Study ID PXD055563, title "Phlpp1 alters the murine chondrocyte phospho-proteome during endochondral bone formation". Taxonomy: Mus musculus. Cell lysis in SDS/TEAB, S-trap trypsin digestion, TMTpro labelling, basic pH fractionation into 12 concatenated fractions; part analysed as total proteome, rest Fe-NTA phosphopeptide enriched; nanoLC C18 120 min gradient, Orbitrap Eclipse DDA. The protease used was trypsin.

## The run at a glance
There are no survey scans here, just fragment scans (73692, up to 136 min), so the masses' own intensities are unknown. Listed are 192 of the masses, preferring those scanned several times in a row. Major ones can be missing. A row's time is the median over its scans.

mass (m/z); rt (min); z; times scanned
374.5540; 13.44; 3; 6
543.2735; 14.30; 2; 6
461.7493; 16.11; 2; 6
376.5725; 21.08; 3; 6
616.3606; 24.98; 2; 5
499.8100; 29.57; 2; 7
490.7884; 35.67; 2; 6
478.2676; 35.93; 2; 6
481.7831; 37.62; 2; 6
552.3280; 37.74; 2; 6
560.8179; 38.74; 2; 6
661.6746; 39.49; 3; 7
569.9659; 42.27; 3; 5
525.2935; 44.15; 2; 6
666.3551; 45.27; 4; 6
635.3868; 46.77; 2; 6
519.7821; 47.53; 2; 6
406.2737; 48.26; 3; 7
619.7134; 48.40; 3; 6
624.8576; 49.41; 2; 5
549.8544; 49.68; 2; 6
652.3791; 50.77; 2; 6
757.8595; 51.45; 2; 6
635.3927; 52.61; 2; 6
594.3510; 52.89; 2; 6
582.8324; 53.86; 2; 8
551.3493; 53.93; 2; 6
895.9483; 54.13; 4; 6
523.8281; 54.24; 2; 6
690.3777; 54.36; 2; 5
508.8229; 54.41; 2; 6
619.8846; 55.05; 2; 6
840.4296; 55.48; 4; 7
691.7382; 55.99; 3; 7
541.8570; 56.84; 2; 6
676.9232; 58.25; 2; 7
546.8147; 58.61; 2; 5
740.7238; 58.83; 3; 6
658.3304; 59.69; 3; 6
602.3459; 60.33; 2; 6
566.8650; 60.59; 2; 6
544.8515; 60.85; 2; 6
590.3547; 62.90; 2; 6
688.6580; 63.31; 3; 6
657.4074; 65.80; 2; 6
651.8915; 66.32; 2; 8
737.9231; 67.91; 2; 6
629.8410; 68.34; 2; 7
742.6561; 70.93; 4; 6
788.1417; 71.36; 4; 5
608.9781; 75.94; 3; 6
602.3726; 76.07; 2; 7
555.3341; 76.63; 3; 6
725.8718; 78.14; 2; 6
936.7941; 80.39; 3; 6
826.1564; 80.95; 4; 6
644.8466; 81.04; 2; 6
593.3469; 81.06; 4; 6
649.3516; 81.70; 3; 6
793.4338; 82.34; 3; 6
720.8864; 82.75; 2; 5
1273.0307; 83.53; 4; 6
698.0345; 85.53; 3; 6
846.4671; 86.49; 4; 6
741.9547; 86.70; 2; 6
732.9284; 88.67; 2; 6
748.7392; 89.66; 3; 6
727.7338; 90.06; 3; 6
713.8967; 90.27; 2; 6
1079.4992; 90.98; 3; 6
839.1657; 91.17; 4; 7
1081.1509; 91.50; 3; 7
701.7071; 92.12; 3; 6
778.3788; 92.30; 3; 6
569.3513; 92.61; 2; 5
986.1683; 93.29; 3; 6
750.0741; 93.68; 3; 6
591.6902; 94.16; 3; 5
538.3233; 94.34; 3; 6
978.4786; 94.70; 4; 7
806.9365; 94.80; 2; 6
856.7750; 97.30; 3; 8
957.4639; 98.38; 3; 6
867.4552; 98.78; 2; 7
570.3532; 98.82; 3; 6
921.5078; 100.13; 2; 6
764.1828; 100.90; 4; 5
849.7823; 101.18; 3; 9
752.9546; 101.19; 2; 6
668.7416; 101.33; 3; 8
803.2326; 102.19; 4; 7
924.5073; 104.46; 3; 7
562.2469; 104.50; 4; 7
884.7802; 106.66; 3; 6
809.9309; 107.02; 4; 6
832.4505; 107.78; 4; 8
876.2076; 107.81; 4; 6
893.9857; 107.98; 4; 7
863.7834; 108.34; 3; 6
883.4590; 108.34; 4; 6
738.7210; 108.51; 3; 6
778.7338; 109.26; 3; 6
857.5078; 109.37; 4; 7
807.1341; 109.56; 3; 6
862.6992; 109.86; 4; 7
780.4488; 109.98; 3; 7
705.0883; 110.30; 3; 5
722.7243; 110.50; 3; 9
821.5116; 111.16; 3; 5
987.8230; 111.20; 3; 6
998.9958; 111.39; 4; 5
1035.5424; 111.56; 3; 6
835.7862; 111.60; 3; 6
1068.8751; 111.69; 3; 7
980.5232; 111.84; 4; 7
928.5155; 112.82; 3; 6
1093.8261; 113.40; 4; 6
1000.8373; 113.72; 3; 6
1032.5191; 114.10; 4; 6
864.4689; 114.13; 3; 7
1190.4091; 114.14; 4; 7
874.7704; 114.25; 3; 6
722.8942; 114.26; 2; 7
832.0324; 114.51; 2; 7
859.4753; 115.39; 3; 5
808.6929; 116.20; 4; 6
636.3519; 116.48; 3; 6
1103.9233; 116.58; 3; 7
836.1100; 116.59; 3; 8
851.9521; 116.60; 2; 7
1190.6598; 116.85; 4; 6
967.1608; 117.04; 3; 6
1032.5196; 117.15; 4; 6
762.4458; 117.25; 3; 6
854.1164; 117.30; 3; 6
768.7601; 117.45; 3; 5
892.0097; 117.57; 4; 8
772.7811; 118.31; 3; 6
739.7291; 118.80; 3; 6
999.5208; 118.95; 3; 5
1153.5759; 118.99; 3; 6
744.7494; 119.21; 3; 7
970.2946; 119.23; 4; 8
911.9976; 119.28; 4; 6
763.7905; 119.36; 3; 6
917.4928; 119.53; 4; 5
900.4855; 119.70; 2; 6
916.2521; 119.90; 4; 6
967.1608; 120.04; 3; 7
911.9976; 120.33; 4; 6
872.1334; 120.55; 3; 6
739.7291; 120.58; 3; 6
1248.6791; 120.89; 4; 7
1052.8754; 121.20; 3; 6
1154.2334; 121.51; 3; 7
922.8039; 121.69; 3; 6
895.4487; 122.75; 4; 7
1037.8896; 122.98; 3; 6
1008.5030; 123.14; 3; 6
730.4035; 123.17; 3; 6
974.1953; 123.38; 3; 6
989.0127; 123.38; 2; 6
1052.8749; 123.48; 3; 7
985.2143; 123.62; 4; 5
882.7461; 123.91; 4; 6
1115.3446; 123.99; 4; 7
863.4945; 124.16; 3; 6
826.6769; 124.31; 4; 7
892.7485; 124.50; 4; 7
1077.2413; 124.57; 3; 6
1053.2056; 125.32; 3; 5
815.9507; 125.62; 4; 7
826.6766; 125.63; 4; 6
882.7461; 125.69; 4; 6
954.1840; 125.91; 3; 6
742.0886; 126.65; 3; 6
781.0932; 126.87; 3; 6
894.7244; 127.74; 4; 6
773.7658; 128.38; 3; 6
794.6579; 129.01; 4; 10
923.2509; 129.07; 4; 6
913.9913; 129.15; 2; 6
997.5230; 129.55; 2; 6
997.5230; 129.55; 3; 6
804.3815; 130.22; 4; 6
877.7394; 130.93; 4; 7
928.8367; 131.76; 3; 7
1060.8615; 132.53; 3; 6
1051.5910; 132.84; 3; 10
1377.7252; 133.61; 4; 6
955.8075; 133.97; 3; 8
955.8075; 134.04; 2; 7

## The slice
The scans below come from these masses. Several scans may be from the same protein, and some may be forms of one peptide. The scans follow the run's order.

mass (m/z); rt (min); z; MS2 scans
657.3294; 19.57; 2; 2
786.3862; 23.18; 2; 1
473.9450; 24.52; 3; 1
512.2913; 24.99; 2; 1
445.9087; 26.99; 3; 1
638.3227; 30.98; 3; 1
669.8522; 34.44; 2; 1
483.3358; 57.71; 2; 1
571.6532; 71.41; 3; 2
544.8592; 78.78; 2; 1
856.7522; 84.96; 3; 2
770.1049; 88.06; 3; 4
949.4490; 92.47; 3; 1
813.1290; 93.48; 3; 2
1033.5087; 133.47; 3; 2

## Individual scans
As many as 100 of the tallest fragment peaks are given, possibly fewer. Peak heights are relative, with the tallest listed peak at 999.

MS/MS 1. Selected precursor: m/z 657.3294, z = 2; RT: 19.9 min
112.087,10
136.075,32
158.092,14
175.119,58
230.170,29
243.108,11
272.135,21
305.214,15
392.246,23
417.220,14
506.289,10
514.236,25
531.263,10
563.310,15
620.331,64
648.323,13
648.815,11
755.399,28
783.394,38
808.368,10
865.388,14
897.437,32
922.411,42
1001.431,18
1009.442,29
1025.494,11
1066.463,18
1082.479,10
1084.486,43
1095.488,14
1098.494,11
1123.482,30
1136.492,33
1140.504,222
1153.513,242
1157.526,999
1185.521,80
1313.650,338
Possible sequences:
1. [TMTpro]-SGGGGYNQNR, probability 0.99
Fragment assignments:
112.087  R-NH3 immonium
136.075  Y immonium
158.092  y1-NH3
175.119  y1
272.135  y2-NH3
305.214  whole tag
392.246  b1
417.220  y3
506.289  b3
514.236  y4-NH3
531.263  y4
563.310  b4
620.331  b5
648.323  p-H2O^2
648.815  p-NH3^2
755.399  a6
783.394  b6
808.368  y7
865.388  y8
897.437  b7
922.411  y9
1025.494  b8
1313.650  p

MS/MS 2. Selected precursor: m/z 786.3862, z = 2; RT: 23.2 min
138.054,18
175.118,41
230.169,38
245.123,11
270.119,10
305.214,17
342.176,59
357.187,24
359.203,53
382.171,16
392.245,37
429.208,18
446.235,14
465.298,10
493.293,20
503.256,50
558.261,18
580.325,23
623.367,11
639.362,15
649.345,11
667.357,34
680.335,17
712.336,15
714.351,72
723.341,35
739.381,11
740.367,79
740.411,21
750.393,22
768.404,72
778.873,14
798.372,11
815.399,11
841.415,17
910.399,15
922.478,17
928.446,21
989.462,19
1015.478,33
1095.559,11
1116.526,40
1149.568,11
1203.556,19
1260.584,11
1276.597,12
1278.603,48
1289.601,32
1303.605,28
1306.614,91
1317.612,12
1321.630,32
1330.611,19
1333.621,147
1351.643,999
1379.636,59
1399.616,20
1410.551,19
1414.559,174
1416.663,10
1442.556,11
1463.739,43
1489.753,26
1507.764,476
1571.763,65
Possible sequences:
1. [TMTpro]-STSSTPGM[Oxidation]GSPSR, probability 0.99
Fragment assignments:
175.118  y1
245.123  y2-NH3
305.214  whole tag
342.176  y3-NH3
359.203  y3
392.245  b1
429.208  y4-NH3
446.235  y4
465.298  a2
493.293  b2
503.256  y5
580.325  b3
639.362  a4
649.345  b4-H2O
667.357  b4
740.367  y8-CH4SO
740.411  a5
750.393  b5-H2O
768.404  b5
841.415  y9-CH4SO
922.478  b7
928.446  y10-CH4SO
1015.478  y11-CH4SO
1116.526  y12-CH4SO
1149.568  b10-CH4SO
1379.636  b12-H2O
1571.763  p

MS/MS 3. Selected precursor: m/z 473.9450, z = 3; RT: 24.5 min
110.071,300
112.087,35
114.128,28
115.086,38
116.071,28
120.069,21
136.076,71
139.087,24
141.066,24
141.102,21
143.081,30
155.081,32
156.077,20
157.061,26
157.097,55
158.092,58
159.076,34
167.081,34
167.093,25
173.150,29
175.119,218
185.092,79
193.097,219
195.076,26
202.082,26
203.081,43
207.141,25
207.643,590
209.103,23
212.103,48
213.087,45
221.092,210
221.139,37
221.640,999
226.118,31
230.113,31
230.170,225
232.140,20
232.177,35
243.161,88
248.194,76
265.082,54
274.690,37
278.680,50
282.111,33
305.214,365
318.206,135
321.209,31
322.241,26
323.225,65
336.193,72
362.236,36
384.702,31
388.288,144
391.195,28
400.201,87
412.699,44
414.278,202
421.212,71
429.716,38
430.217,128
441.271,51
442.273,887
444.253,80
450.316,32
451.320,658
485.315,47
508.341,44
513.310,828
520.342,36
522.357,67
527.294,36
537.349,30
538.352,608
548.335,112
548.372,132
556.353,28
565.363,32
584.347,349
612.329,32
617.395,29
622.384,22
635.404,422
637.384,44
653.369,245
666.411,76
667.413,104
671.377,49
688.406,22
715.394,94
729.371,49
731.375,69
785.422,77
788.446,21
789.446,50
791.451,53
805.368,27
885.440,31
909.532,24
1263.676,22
Possible sequences:
1. [TMTpro]-HAASNPSK[TMTpro], probability 0.99
Fragment assignments:
110.071  H immonium
115.086  internal-AA-CO
141.066  internal-AS-H2O
143.081  internal-AA
157.097  internal-PS-CO
159.076  internal-AS
167.081  internal-PS-H2O
185.092  internal-PS
202.082  internal-SN
212.103  internal-NP
221.640  b1^2
230.113  internal-AAS
305.214  whole tag
318.206  y3^2
336.193  b4^2
384.702  b5-NH3^2
414.278  a1
442.273  b1
451.320  y1
485.315  a2
513.310  b2
520.342  y2-H2O
538.352  y2
556.353  a3
584.347  b3
617.395  y3-H2O
635.404  y3
653.369  b4-H2O
671.377  b4
785.422  b5

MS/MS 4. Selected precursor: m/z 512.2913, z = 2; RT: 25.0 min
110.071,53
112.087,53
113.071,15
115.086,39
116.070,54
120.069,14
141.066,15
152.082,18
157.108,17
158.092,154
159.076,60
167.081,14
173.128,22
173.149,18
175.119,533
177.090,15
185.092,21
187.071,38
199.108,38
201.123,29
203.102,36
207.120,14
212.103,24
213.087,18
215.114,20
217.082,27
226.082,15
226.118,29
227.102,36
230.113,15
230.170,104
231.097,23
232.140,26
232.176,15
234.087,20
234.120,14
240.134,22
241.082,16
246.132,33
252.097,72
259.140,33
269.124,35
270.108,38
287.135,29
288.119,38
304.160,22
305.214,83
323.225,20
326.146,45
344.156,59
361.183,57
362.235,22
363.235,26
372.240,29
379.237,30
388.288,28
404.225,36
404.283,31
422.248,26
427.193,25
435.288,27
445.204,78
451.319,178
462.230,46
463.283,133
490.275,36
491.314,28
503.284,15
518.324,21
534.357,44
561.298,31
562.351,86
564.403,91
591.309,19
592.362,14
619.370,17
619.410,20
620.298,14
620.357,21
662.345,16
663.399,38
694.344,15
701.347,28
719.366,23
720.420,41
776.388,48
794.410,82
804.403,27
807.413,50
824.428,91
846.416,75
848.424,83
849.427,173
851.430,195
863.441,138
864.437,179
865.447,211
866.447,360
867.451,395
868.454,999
Possible sequences:
1. [TMTpro]-GTVTGER, probability 0.99
Fragment assignments:
112.087  R-NH3 immonium
157.108  y1-H2O
158.092  y1-NH3
175.119  y1
270.108  internal-TGE-H2O
287.135  y2-NH3
288.119  internal-TGE
304.160  y2
305.214  whole tag
344.156  y3-NH3
361.183  y3
362.235  b1
435.288  a2
445.204  y4-NH3
462.230  y4
463.283  b2
503.284  p-H2O^2
534.357  a3
561.298  y5
562.351  b3
662.345  y6
663.399  b4
720.420  b5

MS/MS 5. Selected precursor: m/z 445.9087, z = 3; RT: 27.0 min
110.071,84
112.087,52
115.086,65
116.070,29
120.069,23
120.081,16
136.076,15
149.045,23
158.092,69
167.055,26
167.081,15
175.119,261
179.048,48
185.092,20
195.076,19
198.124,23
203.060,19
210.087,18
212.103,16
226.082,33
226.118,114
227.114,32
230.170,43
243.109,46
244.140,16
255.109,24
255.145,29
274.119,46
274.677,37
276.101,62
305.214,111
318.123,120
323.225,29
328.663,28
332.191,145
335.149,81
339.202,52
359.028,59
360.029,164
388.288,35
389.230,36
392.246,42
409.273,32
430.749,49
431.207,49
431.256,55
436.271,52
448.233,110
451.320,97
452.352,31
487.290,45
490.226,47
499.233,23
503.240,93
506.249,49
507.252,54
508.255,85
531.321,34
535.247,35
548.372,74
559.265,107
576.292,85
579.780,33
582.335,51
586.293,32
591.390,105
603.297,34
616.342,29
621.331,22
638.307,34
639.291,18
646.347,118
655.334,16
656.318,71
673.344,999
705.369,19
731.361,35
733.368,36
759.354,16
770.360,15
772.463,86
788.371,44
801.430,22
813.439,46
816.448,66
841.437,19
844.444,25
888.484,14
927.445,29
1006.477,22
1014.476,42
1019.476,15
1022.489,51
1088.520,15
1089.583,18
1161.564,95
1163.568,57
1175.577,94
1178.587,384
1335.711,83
Possible sequences:
1. [TMTpro]-SRDPQLC[Carbamidomethyl]R, probability 0.99
Fragment assignments:
112.087  R-NH3 immonium
158.092  y1-NH3
175.119  y1
274.677  b2^2
305.214  whole tag
318.123  y2-NH3
328.663  y5-NH3^2
332.191  b3^2
335.149  y2
339.202  internal-PQL
392.246  b1
431.207  y3-NH3
448.233  y3
499.233  internal-PQLC[Carbamidomethyl]
531.321  b2-NH3
559.265  y4-NH3
576.292  y4
646.347  b3-NH3
656.318  y5-NH3
673.344  y5
770.360  y6-H2O
788.371  y6
888.484  b5
927.445  y7-NH3
1335.711  p

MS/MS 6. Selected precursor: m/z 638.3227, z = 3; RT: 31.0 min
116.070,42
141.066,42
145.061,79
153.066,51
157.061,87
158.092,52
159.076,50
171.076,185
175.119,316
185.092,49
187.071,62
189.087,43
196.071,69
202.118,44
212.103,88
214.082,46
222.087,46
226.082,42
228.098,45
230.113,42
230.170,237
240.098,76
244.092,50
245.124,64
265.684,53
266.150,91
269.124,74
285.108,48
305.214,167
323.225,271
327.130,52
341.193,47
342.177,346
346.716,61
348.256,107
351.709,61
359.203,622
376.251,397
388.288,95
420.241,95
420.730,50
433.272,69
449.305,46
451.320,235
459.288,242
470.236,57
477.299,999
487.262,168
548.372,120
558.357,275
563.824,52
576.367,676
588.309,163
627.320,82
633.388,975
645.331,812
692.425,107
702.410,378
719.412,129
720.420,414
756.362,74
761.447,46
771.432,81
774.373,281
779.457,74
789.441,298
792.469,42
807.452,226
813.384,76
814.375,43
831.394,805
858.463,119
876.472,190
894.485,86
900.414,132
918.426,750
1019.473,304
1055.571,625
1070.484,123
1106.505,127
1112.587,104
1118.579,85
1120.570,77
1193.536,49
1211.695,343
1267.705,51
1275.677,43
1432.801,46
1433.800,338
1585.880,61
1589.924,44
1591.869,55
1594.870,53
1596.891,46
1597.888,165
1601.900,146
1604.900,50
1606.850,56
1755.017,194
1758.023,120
Possible sequences:
1. [TMTpro]-ATVGSSSTSGEGTQPSR, probability 0.99
Fragment assignments:
141.066  internal-GT-H2O
145.061  internal-GS
158.092  y1-NH3
159.076  internal-GT
171.076  internal-ST-H2O
175.119  y1
185.092  internal-PS
187.071  internal-GE
189.087  internal-ST
202.118  internal-TQ-CO
212.103  internal-TQ-H2O
226.082  internal-GEG-H2O
230.113  internal-TQ
244.092  internal-GEG
245.124  y2-NH3
305.214  whole tag
341.193  y3-H2O
342.177  y3-NH3
348.256  a1
359.203  y3
376.251  b1
449.305  a2
459.288  b2-H2O
470.236  y4-NH3
477.299  b2
487.262  y4
548.372  a3
558.357  b3-H2O
576.367  b3
588.309  y5
627.320  y6-H2O
633.388  b4
645.331  y6
692.425  a5
702.410  b5-H2O
720.420  b5
756.362  y7-H2O
774.373  y7
779.457  a6
789.441  b6-H2O
807.452  b6
813.384  y8-H2O
814.375  y8-NH3
831.394  y8
876.472  b7-H2O
894.485  b7
900.414  y9-H2O
918.426  y9
1019.473  y10
1106.505  y11
1193.536  y12

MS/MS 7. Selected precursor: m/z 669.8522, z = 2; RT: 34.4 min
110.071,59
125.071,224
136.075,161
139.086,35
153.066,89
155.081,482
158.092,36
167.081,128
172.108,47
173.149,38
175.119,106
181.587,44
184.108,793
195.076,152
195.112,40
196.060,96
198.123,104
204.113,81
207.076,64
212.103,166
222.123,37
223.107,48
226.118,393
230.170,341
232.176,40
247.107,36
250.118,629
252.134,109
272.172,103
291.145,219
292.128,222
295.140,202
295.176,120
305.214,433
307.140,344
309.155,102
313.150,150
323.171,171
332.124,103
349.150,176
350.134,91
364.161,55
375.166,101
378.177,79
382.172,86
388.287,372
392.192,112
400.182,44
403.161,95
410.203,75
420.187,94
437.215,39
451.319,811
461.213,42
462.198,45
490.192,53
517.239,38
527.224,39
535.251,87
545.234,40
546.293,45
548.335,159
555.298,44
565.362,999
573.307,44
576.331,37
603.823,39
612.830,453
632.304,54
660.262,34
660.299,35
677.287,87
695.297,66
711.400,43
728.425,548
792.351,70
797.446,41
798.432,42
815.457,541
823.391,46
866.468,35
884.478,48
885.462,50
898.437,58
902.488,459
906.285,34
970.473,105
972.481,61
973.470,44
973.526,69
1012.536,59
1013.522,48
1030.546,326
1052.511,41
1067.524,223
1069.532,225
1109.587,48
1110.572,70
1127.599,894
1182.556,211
Possible sequences:
1. NPPGASSYNK[TMTpro], probability 0.99
Fragment assignments:
136.075  Y immonium
155.081  internal-PG
184.108  a2
195.076  b2-NH3
195.112  internal-PP
212.103  b2
226.118  internal-PGA
252.134  internal-PPG
291.145  b3-H2O
292.128  b3-NH3
305.214  whole tag
309.155  b3
313.150  internal-PGAS
323.171  internal-PPGA
349.150  b4-NH3
400.182  internal-PGASS
410.203  internal-PPGAS
420.187  b5-NH3
437.215  b5
451.319  y1
548.335  y2-NH3
555.298  y8-H2O^2
565.362  y2
603.823  y9-H2O^2
612.830  y9^2
711.400  y3-NH3
728.425  y3
797.446  y4-H2O
798.432  y4-NH3
815.457  y4
884.478  y5-H2O
885.462  y5-NH3
902.488  y5
973.526  y6
1012.536  y7-H2O
1013.522  y7-NH3
1030.546  y7
1109.587  y8-H2O
1110.572  y8-NH3
1127.599  y8

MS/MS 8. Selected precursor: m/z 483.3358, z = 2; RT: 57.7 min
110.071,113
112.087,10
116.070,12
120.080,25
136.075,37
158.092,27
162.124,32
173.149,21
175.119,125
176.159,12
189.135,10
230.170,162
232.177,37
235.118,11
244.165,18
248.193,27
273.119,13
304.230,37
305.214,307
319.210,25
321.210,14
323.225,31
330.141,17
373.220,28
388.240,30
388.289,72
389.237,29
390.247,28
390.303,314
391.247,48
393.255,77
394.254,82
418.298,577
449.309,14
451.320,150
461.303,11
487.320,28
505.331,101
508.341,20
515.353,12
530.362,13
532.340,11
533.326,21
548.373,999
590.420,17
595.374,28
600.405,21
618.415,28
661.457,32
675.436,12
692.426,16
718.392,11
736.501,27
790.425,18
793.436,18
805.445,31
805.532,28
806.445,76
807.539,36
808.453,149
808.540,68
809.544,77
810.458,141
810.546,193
Possible sequences: none found

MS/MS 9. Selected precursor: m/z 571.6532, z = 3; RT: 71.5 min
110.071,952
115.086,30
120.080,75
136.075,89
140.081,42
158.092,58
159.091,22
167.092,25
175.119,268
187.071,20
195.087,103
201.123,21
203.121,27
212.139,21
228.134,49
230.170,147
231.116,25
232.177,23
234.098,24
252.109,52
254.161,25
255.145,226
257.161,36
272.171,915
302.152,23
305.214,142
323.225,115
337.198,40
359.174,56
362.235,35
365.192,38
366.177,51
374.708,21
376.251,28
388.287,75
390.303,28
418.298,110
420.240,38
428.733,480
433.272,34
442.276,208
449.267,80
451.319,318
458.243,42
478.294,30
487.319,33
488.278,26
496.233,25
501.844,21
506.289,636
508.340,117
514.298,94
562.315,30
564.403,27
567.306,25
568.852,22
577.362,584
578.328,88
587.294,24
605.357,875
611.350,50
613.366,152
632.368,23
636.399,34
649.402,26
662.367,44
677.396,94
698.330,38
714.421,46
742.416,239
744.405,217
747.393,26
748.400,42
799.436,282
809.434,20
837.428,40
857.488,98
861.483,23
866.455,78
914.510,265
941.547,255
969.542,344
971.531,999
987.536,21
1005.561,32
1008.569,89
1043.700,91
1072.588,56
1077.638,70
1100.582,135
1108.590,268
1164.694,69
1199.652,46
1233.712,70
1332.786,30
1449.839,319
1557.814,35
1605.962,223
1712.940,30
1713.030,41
Possible sequences:
1. [TMTpro]-GSGVHGGLMVLEPR, probability 0.99
Fragment assignments:
110.071  H immonium
158.092  y1-NH3
167.092  internal-HG-CO
175.119  y1
195.087  internal-HG
203.121  internal-MV-CO
228.134  internal-GGL
231.116  internal-MV
252.109  internal-HGG
254.161  y2-H2O
255.145  y2-NH3
272.171  y2
302.152  internal-GLM
305.214  whole tag
359.174  internal-GGLM
362.235  b1
365.192  internal-HGGL
420.240  y7-H2O^2
428.733  b7^2
449.267  b2
478.294  a3
488.278  b3-H2O
506.289  b3
514.298  y4
577.362  a4
605.357  b4
613.366  y5
714.421  a5
742.416  b5
744.405  y6
799.436  b6
857.488  y7
914.510  y8
941.547  a8
969.542  b8
971.531  y9
1072.588  a9
1100.582  b9
1108.590  y10
1199.652  b10
1712.940  p

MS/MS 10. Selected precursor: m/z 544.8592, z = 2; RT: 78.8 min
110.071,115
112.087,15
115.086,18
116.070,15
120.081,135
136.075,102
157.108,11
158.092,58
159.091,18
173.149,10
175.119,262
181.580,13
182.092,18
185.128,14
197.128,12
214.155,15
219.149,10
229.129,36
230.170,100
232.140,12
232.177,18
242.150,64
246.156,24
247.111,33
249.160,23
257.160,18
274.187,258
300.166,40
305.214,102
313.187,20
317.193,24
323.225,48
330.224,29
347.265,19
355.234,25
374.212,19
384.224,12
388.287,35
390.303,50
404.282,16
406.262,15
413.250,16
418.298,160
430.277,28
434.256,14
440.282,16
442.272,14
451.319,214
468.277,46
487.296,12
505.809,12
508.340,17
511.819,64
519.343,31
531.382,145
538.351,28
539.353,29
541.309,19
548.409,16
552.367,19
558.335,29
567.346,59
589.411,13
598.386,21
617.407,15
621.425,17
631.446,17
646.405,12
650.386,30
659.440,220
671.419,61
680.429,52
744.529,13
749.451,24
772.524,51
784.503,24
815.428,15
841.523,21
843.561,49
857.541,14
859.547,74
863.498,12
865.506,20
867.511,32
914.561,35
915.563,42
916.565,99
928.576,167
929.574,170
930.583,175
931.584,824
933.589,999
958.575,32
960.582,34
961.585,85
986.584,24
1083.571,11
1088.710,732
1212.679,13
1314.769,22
Possible sequences:
1. [TMTpro]-LIQIAAR, probability 0.95
Fragment assignments:
112.087  R-NH3 immonium
157.108  y1-H2O
158.092  y1-NH3
175.119  y1
229.129  y2-NH3
246.156  y2
300.166  y3-NH3
305.214  whole tag
317.193  y3
390.303  a1
413.250  y4-NH3
418.298  b1
430.277  y4
531.382  b2
541.309  y5-NH3
558.335  y5
631.446  a3
659.440  b3
671.419  y6
744.529  a4
772.524  b4
843.561  b5
1088.710  p

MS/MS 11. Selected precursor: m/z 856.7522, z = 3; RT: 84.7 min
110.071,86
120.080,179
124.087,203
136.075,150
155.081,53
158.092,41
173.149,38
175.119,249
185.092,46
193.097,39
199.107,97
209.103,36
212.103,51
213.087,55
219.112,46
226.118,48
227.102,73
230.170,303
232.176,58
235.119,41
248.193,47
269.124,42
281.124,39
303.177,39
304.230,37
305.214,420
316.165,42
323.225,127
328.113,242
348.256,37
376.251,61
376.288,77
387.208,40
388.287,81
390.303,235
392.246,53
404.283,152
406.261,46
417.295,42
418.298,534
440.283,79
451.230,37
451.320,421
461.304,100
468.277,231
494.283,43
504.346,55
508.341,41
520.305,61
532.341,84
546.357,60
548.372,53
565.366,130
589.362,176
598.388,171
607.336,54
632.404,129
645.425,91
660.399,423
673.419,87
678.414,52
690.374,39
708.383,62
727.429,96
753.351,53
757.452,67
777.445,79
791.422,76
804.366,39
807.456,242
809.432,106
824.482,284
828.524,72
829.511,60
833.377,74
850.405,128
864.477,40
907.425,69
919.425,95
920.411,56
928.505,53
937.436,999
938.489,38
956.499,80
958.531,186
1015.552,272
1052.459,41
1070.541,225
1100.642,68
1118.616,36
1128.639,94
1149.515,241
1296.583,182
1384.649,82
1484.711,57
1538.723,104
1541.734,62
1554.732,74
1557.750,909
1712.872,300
Possible sequences:
1. [TMTpro]-SQSTTFNPDDMSEPEFK[TMTpro], probability 0.99
Fragment assignments:
120.080  F immonium
305.214  whole tag
392.246  b1
451.320  y1
520.305  b2
598.388  y2
607.336  b3
690.374  b4-H2O
708.383  b4
727.429  y3
791.422  b5-H2O
807.456  y4-NH3
809.432  b5
824.482  y4
928.505  a6
938.489  b6-H2O
956.499  b6
1070.541  b7

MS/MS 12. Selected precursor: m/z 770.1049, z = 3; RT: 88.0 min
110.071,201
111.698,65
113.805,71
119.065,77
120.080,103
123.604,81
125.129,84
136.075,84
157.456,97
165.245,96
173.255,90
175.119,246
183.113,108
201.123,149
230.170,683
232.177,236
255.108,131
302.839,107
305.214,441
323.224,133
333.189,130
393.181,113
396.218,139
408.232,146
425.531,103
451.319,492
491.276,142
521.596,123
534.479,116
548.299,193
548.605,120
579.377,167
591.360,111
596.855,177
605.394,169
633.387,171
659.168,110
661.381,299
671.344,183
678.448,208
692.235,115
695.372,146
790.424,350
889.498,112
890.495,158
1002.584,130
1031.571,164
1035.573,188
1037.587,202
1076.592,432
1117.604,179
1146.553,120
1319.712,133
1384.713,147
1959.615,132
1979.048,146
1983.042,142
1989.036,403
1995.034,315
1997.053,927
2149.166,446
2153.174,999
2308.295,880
Possible sequences:
1. [TMTpro]-GEGIEVLDRDIEVQK[TMTpro], probability 0.99
Fragment assignments:
305.214  whole tag
451.319  y1
491.276  b2
548.299  b3
579.377  y2
633.387  a4
661.381  b4
678.448  y3
790.424  b5
889.498  b6
1002.584  b7
1117.604  b8
2308.295  p

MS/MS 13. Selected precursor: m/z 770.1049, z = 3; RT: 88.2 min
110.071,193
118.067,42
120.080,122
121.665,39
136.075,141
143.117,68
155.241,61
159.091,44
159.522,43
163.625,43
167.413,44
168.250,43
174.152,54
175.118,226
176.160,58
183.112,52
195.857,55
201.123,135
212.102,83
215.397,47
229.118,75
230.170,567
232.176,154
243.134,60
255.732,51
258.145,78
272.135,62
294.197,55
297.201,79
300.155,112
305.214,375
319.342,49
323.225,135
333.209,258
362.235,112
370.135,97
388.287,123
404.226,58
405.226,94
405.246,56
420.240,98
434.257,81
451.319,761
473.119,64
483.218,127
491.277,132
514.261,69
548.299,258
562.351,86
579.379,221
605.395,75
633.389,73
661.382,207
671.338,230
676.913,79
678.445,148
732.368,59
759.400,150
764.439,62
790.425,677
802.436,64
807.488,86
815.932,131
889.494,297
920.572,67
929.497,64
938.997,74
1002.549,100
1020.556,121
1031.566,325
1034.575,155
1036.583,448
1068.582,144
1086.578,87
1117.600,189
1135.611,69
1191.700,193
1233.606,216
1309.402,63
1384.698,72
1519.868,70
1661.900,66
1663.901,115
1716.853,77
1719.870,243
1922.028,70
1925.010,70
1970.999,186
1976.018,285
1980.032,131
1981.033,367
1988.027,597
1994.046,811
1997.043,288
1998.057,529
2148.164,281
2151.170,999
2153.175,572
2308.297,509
The same precursor as scan 12 and at about the same time. The peaks in common include scan 12's b3, b4, b5, b6, b8, y1, y2 and y3.
Possible sequences:
1. [TMTpro]-GEGIEVLDRDIEVQK[TMTpro], probability 0.99
Fragment assignments:
300.155  internal-EGI
305.214  whole tag
362.235  b1
451.319  y1
491.277  b2
514.261  internal-RDIE
548.299  b3
562.351  y2-NH3
579.379  y2
633.389  a4
661.382  b4
678.445  y3
790.425  b5
807.488  y4
815.932  b12^2
889.494  b6
920.572  y5
929.497  b14^2
1117.600  b8
1191.700  y7
2308.297  p

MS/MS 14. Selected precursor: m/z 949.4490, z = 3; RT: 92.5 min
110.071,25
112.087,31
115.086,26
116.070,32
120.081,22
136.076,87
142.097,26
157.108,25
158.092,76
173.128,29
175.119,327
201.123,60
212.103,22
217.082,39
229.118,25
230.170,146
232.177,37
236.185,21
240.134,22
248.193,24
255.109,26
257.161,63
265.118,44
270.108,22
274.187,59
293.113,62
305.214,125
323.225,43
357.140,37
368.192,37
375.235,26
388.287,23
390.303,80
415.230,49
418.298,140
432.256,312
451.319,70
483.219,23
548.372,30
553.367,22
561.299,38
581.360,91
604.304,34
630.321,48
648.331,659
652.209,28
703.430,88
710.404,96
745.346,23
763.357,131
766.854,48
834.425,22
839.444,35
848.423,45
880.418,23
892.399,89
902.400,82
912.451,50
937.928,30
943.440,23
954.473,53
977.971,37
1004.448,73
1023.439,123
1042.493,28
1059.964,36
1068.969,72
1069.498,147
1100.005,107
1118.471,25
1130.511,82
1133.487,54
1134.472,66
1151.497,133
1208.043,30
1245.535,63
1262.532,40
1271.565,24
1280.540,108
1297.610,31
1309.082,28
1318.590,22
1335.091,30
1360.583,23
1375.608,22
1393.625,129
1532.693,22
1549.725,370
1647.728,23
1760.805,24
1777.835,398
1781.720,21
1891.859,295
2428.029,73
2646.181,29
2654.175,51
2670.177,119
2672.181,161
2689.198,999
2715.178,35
Possible sequences:
1. [TMTpro]-LYEEDDLDRLEQMEDSEGTVR, probability 0.99
Fragment assignments:
112.087  R-NH3 immonium
136.076  Y immonium
157.108  y1-H2O
158.092  y1-NH3
173.128  internal-TV-CO
175.119  y1
201.123  internal-TV
217.082  internal-SE
229.118  internal-DL
257.161  y2-NH3
265.118  internal-YE-CO
274.187  y2
293.113  internal-YE
305.214  whole tag
375.235  y3
390.303  a1
415.230  y4-NH3
418.298  b1
432.256  y4
553.367  a2
561.299  y5
581.360  b2
630.321  y6-H2O
648.331  y6
710.404  b3
745.346  y7-H2O
763.357  y7
766.854  y13-NH3^2
839.444  b4
848.423  b11^2
880.418  y15-H2O^2
892.399  y8
912.451  b12^2
937.928  y16-H2O^2
943.440  p-H2O^3
954.473  b5
977.971  b13^2
1004.448  y17^2
1023.439  y9
1042.493  b14^2
1059.964  y18-H2O^2
1068.969  y18^2
1069.498  b6
1100.005  b15^2
1133.487  y19^2
1134.472  y10-NH3
1151.497  y10
1208.043  b17^2
1262.532  y11-H2O
1280.540  y11
1297.610  b8
1375.608  y12-H2O
1393.625  y12
1532.693  y13-NH3
1549.725  y13
1647.728  y14-NH3
1760.805  y15-NH3
1777.835  y15

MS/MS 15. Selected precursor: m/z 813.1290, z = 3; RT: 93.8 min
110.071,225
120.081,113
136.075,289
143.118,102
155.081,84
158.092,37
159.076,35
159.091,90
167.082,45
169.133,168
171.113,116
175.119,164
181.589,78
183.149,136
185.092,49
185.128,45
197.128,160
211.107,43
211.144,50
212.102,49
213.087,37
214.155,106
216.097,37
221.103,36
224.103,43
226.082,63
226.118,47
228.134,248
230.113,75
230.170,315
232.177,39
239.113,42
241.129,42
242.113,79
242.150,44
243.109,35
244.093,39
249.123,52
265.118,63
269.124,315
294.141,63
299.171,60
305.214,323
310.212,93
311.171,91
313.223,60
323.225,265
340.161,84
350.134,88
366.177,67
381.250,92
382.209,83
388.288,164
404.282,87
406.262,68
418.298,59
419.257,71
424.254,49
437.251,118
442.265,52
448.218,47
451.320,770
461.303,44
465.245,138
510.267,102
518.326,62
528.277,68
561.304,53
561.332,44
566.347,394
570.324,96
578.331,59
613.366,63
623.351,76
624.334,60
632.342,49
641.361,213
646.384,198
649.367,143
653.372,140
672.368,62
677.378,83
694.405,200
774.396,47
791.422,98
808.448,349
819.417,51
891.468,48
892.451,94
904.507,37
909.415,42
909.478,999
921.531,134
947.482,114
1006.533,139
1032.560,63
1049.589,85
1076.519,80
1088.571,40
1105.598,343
Possible sequences:
1. LGGLTQAPGNPVLAVQINQDK[TMTpro], probability 0.99
Fragment assignments:
143.118  a2
155.081  internal-PG
169.133  internal-PV-CO
171.113  b2
185.128  internal-LA
197.128  internal-PV
212.102  internal-NP
214.155  internal-QI-CO
216.097  internal-QD-CO
226.118  internal-APG
228.134  b3
230.113  internal-TQ
242.150  internal-QI
243.109  internal-NQ
244.093  internal-QD
269.124  internal-PGN
299.171  internal-AVQ
305.214  whole tag
310.212  internal-PVL
311.171  internal-NPV
340.161  internal-APGN
366.177  internal-PGNP
381.250  internal-PVLA
424.254  b5-H2O
442.265  b5
451.320  y1
465.245  internal-PGNPV
566.347  y2
570.324  b6
578.331  internal-PGNPVL
613.366  a7
623.351  b7-H2O
624.334  b7-NH3
641.361  b7
677.378  y3-NH3
694.405  y3
791.422  y4-NH3
808.448  y4
891.468  b10-H2O
892.451  b10-NH3
904.507  y5-NH3
909.478  b10
921.531  y5
1006.533  b11
1032.560  y6-NH3
1049.589  y6
1088.571  b12-NH3
1105.598  b12

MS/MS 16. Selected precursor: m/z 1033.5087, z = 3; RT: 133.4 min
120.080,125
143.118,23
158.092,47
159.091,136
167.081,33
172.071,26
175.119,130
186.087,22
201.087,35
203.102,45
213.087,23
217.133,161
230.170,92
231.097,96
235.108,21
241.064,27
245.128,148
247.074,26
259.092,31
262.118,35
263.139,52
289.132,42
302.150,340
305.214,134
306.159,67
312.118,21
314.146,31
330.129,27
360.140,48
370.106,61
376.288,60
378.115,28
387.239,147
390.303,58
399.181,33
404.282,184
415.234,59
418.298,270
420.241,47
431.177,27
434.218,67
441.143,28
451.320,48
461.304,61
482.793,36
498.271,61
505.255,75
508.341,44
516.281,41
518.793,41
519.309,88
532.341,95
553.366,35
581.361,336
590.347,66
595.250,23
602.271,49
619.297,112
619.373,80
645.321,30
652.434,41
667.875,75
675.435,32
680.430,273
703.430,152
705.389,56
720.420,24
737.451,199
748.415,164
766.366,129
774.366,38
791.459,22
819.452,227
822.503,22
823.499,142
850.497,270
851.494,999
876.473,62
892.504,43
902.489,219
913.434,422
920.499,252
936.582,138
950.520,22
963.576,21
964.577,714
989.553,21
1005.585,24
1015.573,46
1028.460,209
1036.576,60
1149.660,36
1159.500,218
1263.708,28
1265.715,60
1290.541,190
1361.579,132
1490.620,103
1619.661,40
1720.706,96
Possible sequences:
1. [TMTpro]-LYVGNIPFGITEEAMMDFFNAQMR, probability 0.99
Fragment assignments:
120.080  F immonium
158.092  y1-NH3
172.071  internal-GN
175.119  y1
186.087  internal-NA
201.087  internal-EA
203.102  internal-TE-CO
213.087  internal-TE-H2O
217.133  internal-PF-CO
231.097  internal-TE
245.128  internal-PF
247.074  internal-MD
259.092  internal-EE
262.118  internal-FN
263.139  internal-YV
289.132  y2-NH3
302.150  internal-PFG
305.214  whole tag
306.159  y2
312.118  internal-EEA-H2O
314.146  internal-NAQ
330.129  internal-EEA
360.140  internal-TEE
378.115  internal-MMD
390.303  a1
415.234  internal-IPFG
418.298  b1
431.177  internal-TEEA
434.218  y3
505.255  y4
516.281  internal-PFGIT
553.366  a2
581.361  b2
602.271  y5-NH3
619.297  y5
645.321  internal-PFGITE
652.434  a3
680.430  b3
737.451  b4
766.366  y6
823.499  a5
851.494  b5
913.434  y7
936.582  a6
964.577  b6
1028.460  y8
1159.500  y9
1265.715  b9
1290.541  y10
1361.579  y11
1490.620  y12
1619.661  y13
1720.706  y14

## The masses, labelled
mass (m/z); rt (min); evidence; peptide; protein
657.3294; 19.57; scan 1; [TMTpro]-SGGGGYNQNR; Hnrnpul1
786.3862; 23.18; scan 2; [TMTpro]-STSSTPGM[Oxidation]GSPSR; Ppfibp1
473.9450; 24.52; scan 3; [TMTpro]-HAASNPSK[TMTpro]; Hnrnpul1
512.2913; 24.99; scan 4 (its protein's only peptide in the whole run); [TMTpro]-GTVTGER; Casc3 (rests on one peptide)
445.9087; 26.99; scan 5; [TMTpro]-SRDPQLC[Carbamidomethyl]R; Nploc4
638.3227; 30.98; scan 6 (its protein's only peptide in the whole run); [TMTpro]-ATVGSSSTSGEGTQPSR; Ubqln2 (rests on one peptide)
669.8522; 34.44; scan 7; NPPGASSYNK[TMTpro]; Hnrnpul1
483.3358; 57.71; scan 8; unknown; -
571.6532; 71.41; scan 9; [TMTpro]-GSGVHGGLMVLEPR; Ppfibp1
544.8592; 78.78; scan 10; [TMTpro]-LIQIAAR; Hnrnpul1
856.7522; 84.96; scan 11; [TMTpro]-SQSTTFNPDDMSEPEFK[TMTpro]; Ppfibp1
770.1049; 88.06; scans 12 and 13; [TMTpro]-GEGIEVLDRDIEVQK[TMTpro]; Ppfibp1
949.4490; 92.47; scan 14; [TMTpro]-LYEEDDLDRLEQMEDSEGTVR; Ppfibp1
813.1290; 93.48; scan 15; LGGLTQAPGNPVLAVQINQDK[TMTpro]; U2af2
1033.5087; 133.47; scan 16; [TMTpro]-LYVGNIPFGITEEAMMDFFNAQMR; U2af2

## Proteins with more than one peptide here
- Scans 1, 3, 7 and 10: 4 peptides of Heterogeneous nuclear ribonucleoprotein U-like protein 1 (Hnrnpul1, Q8VDM6). These scans cover residues 442-449, 492-498, 665-674 and 725-734 of its 859 residues.
- Scans 2, 9, 11, 12, 13 and 14: 5 peptides of Liprin-beta-1 (Ppfibp1, Q8C8U0). These scans cover residues 262-276, 346-358, 558-574, 789-802 and 908-928 of its 969 residues.
- Scans 15 and 16: 2 peptides of Splicing factor U2AF 65 kDa subunit (U2af2, P26369). These scans cover residues 151-195 of its 475 residues.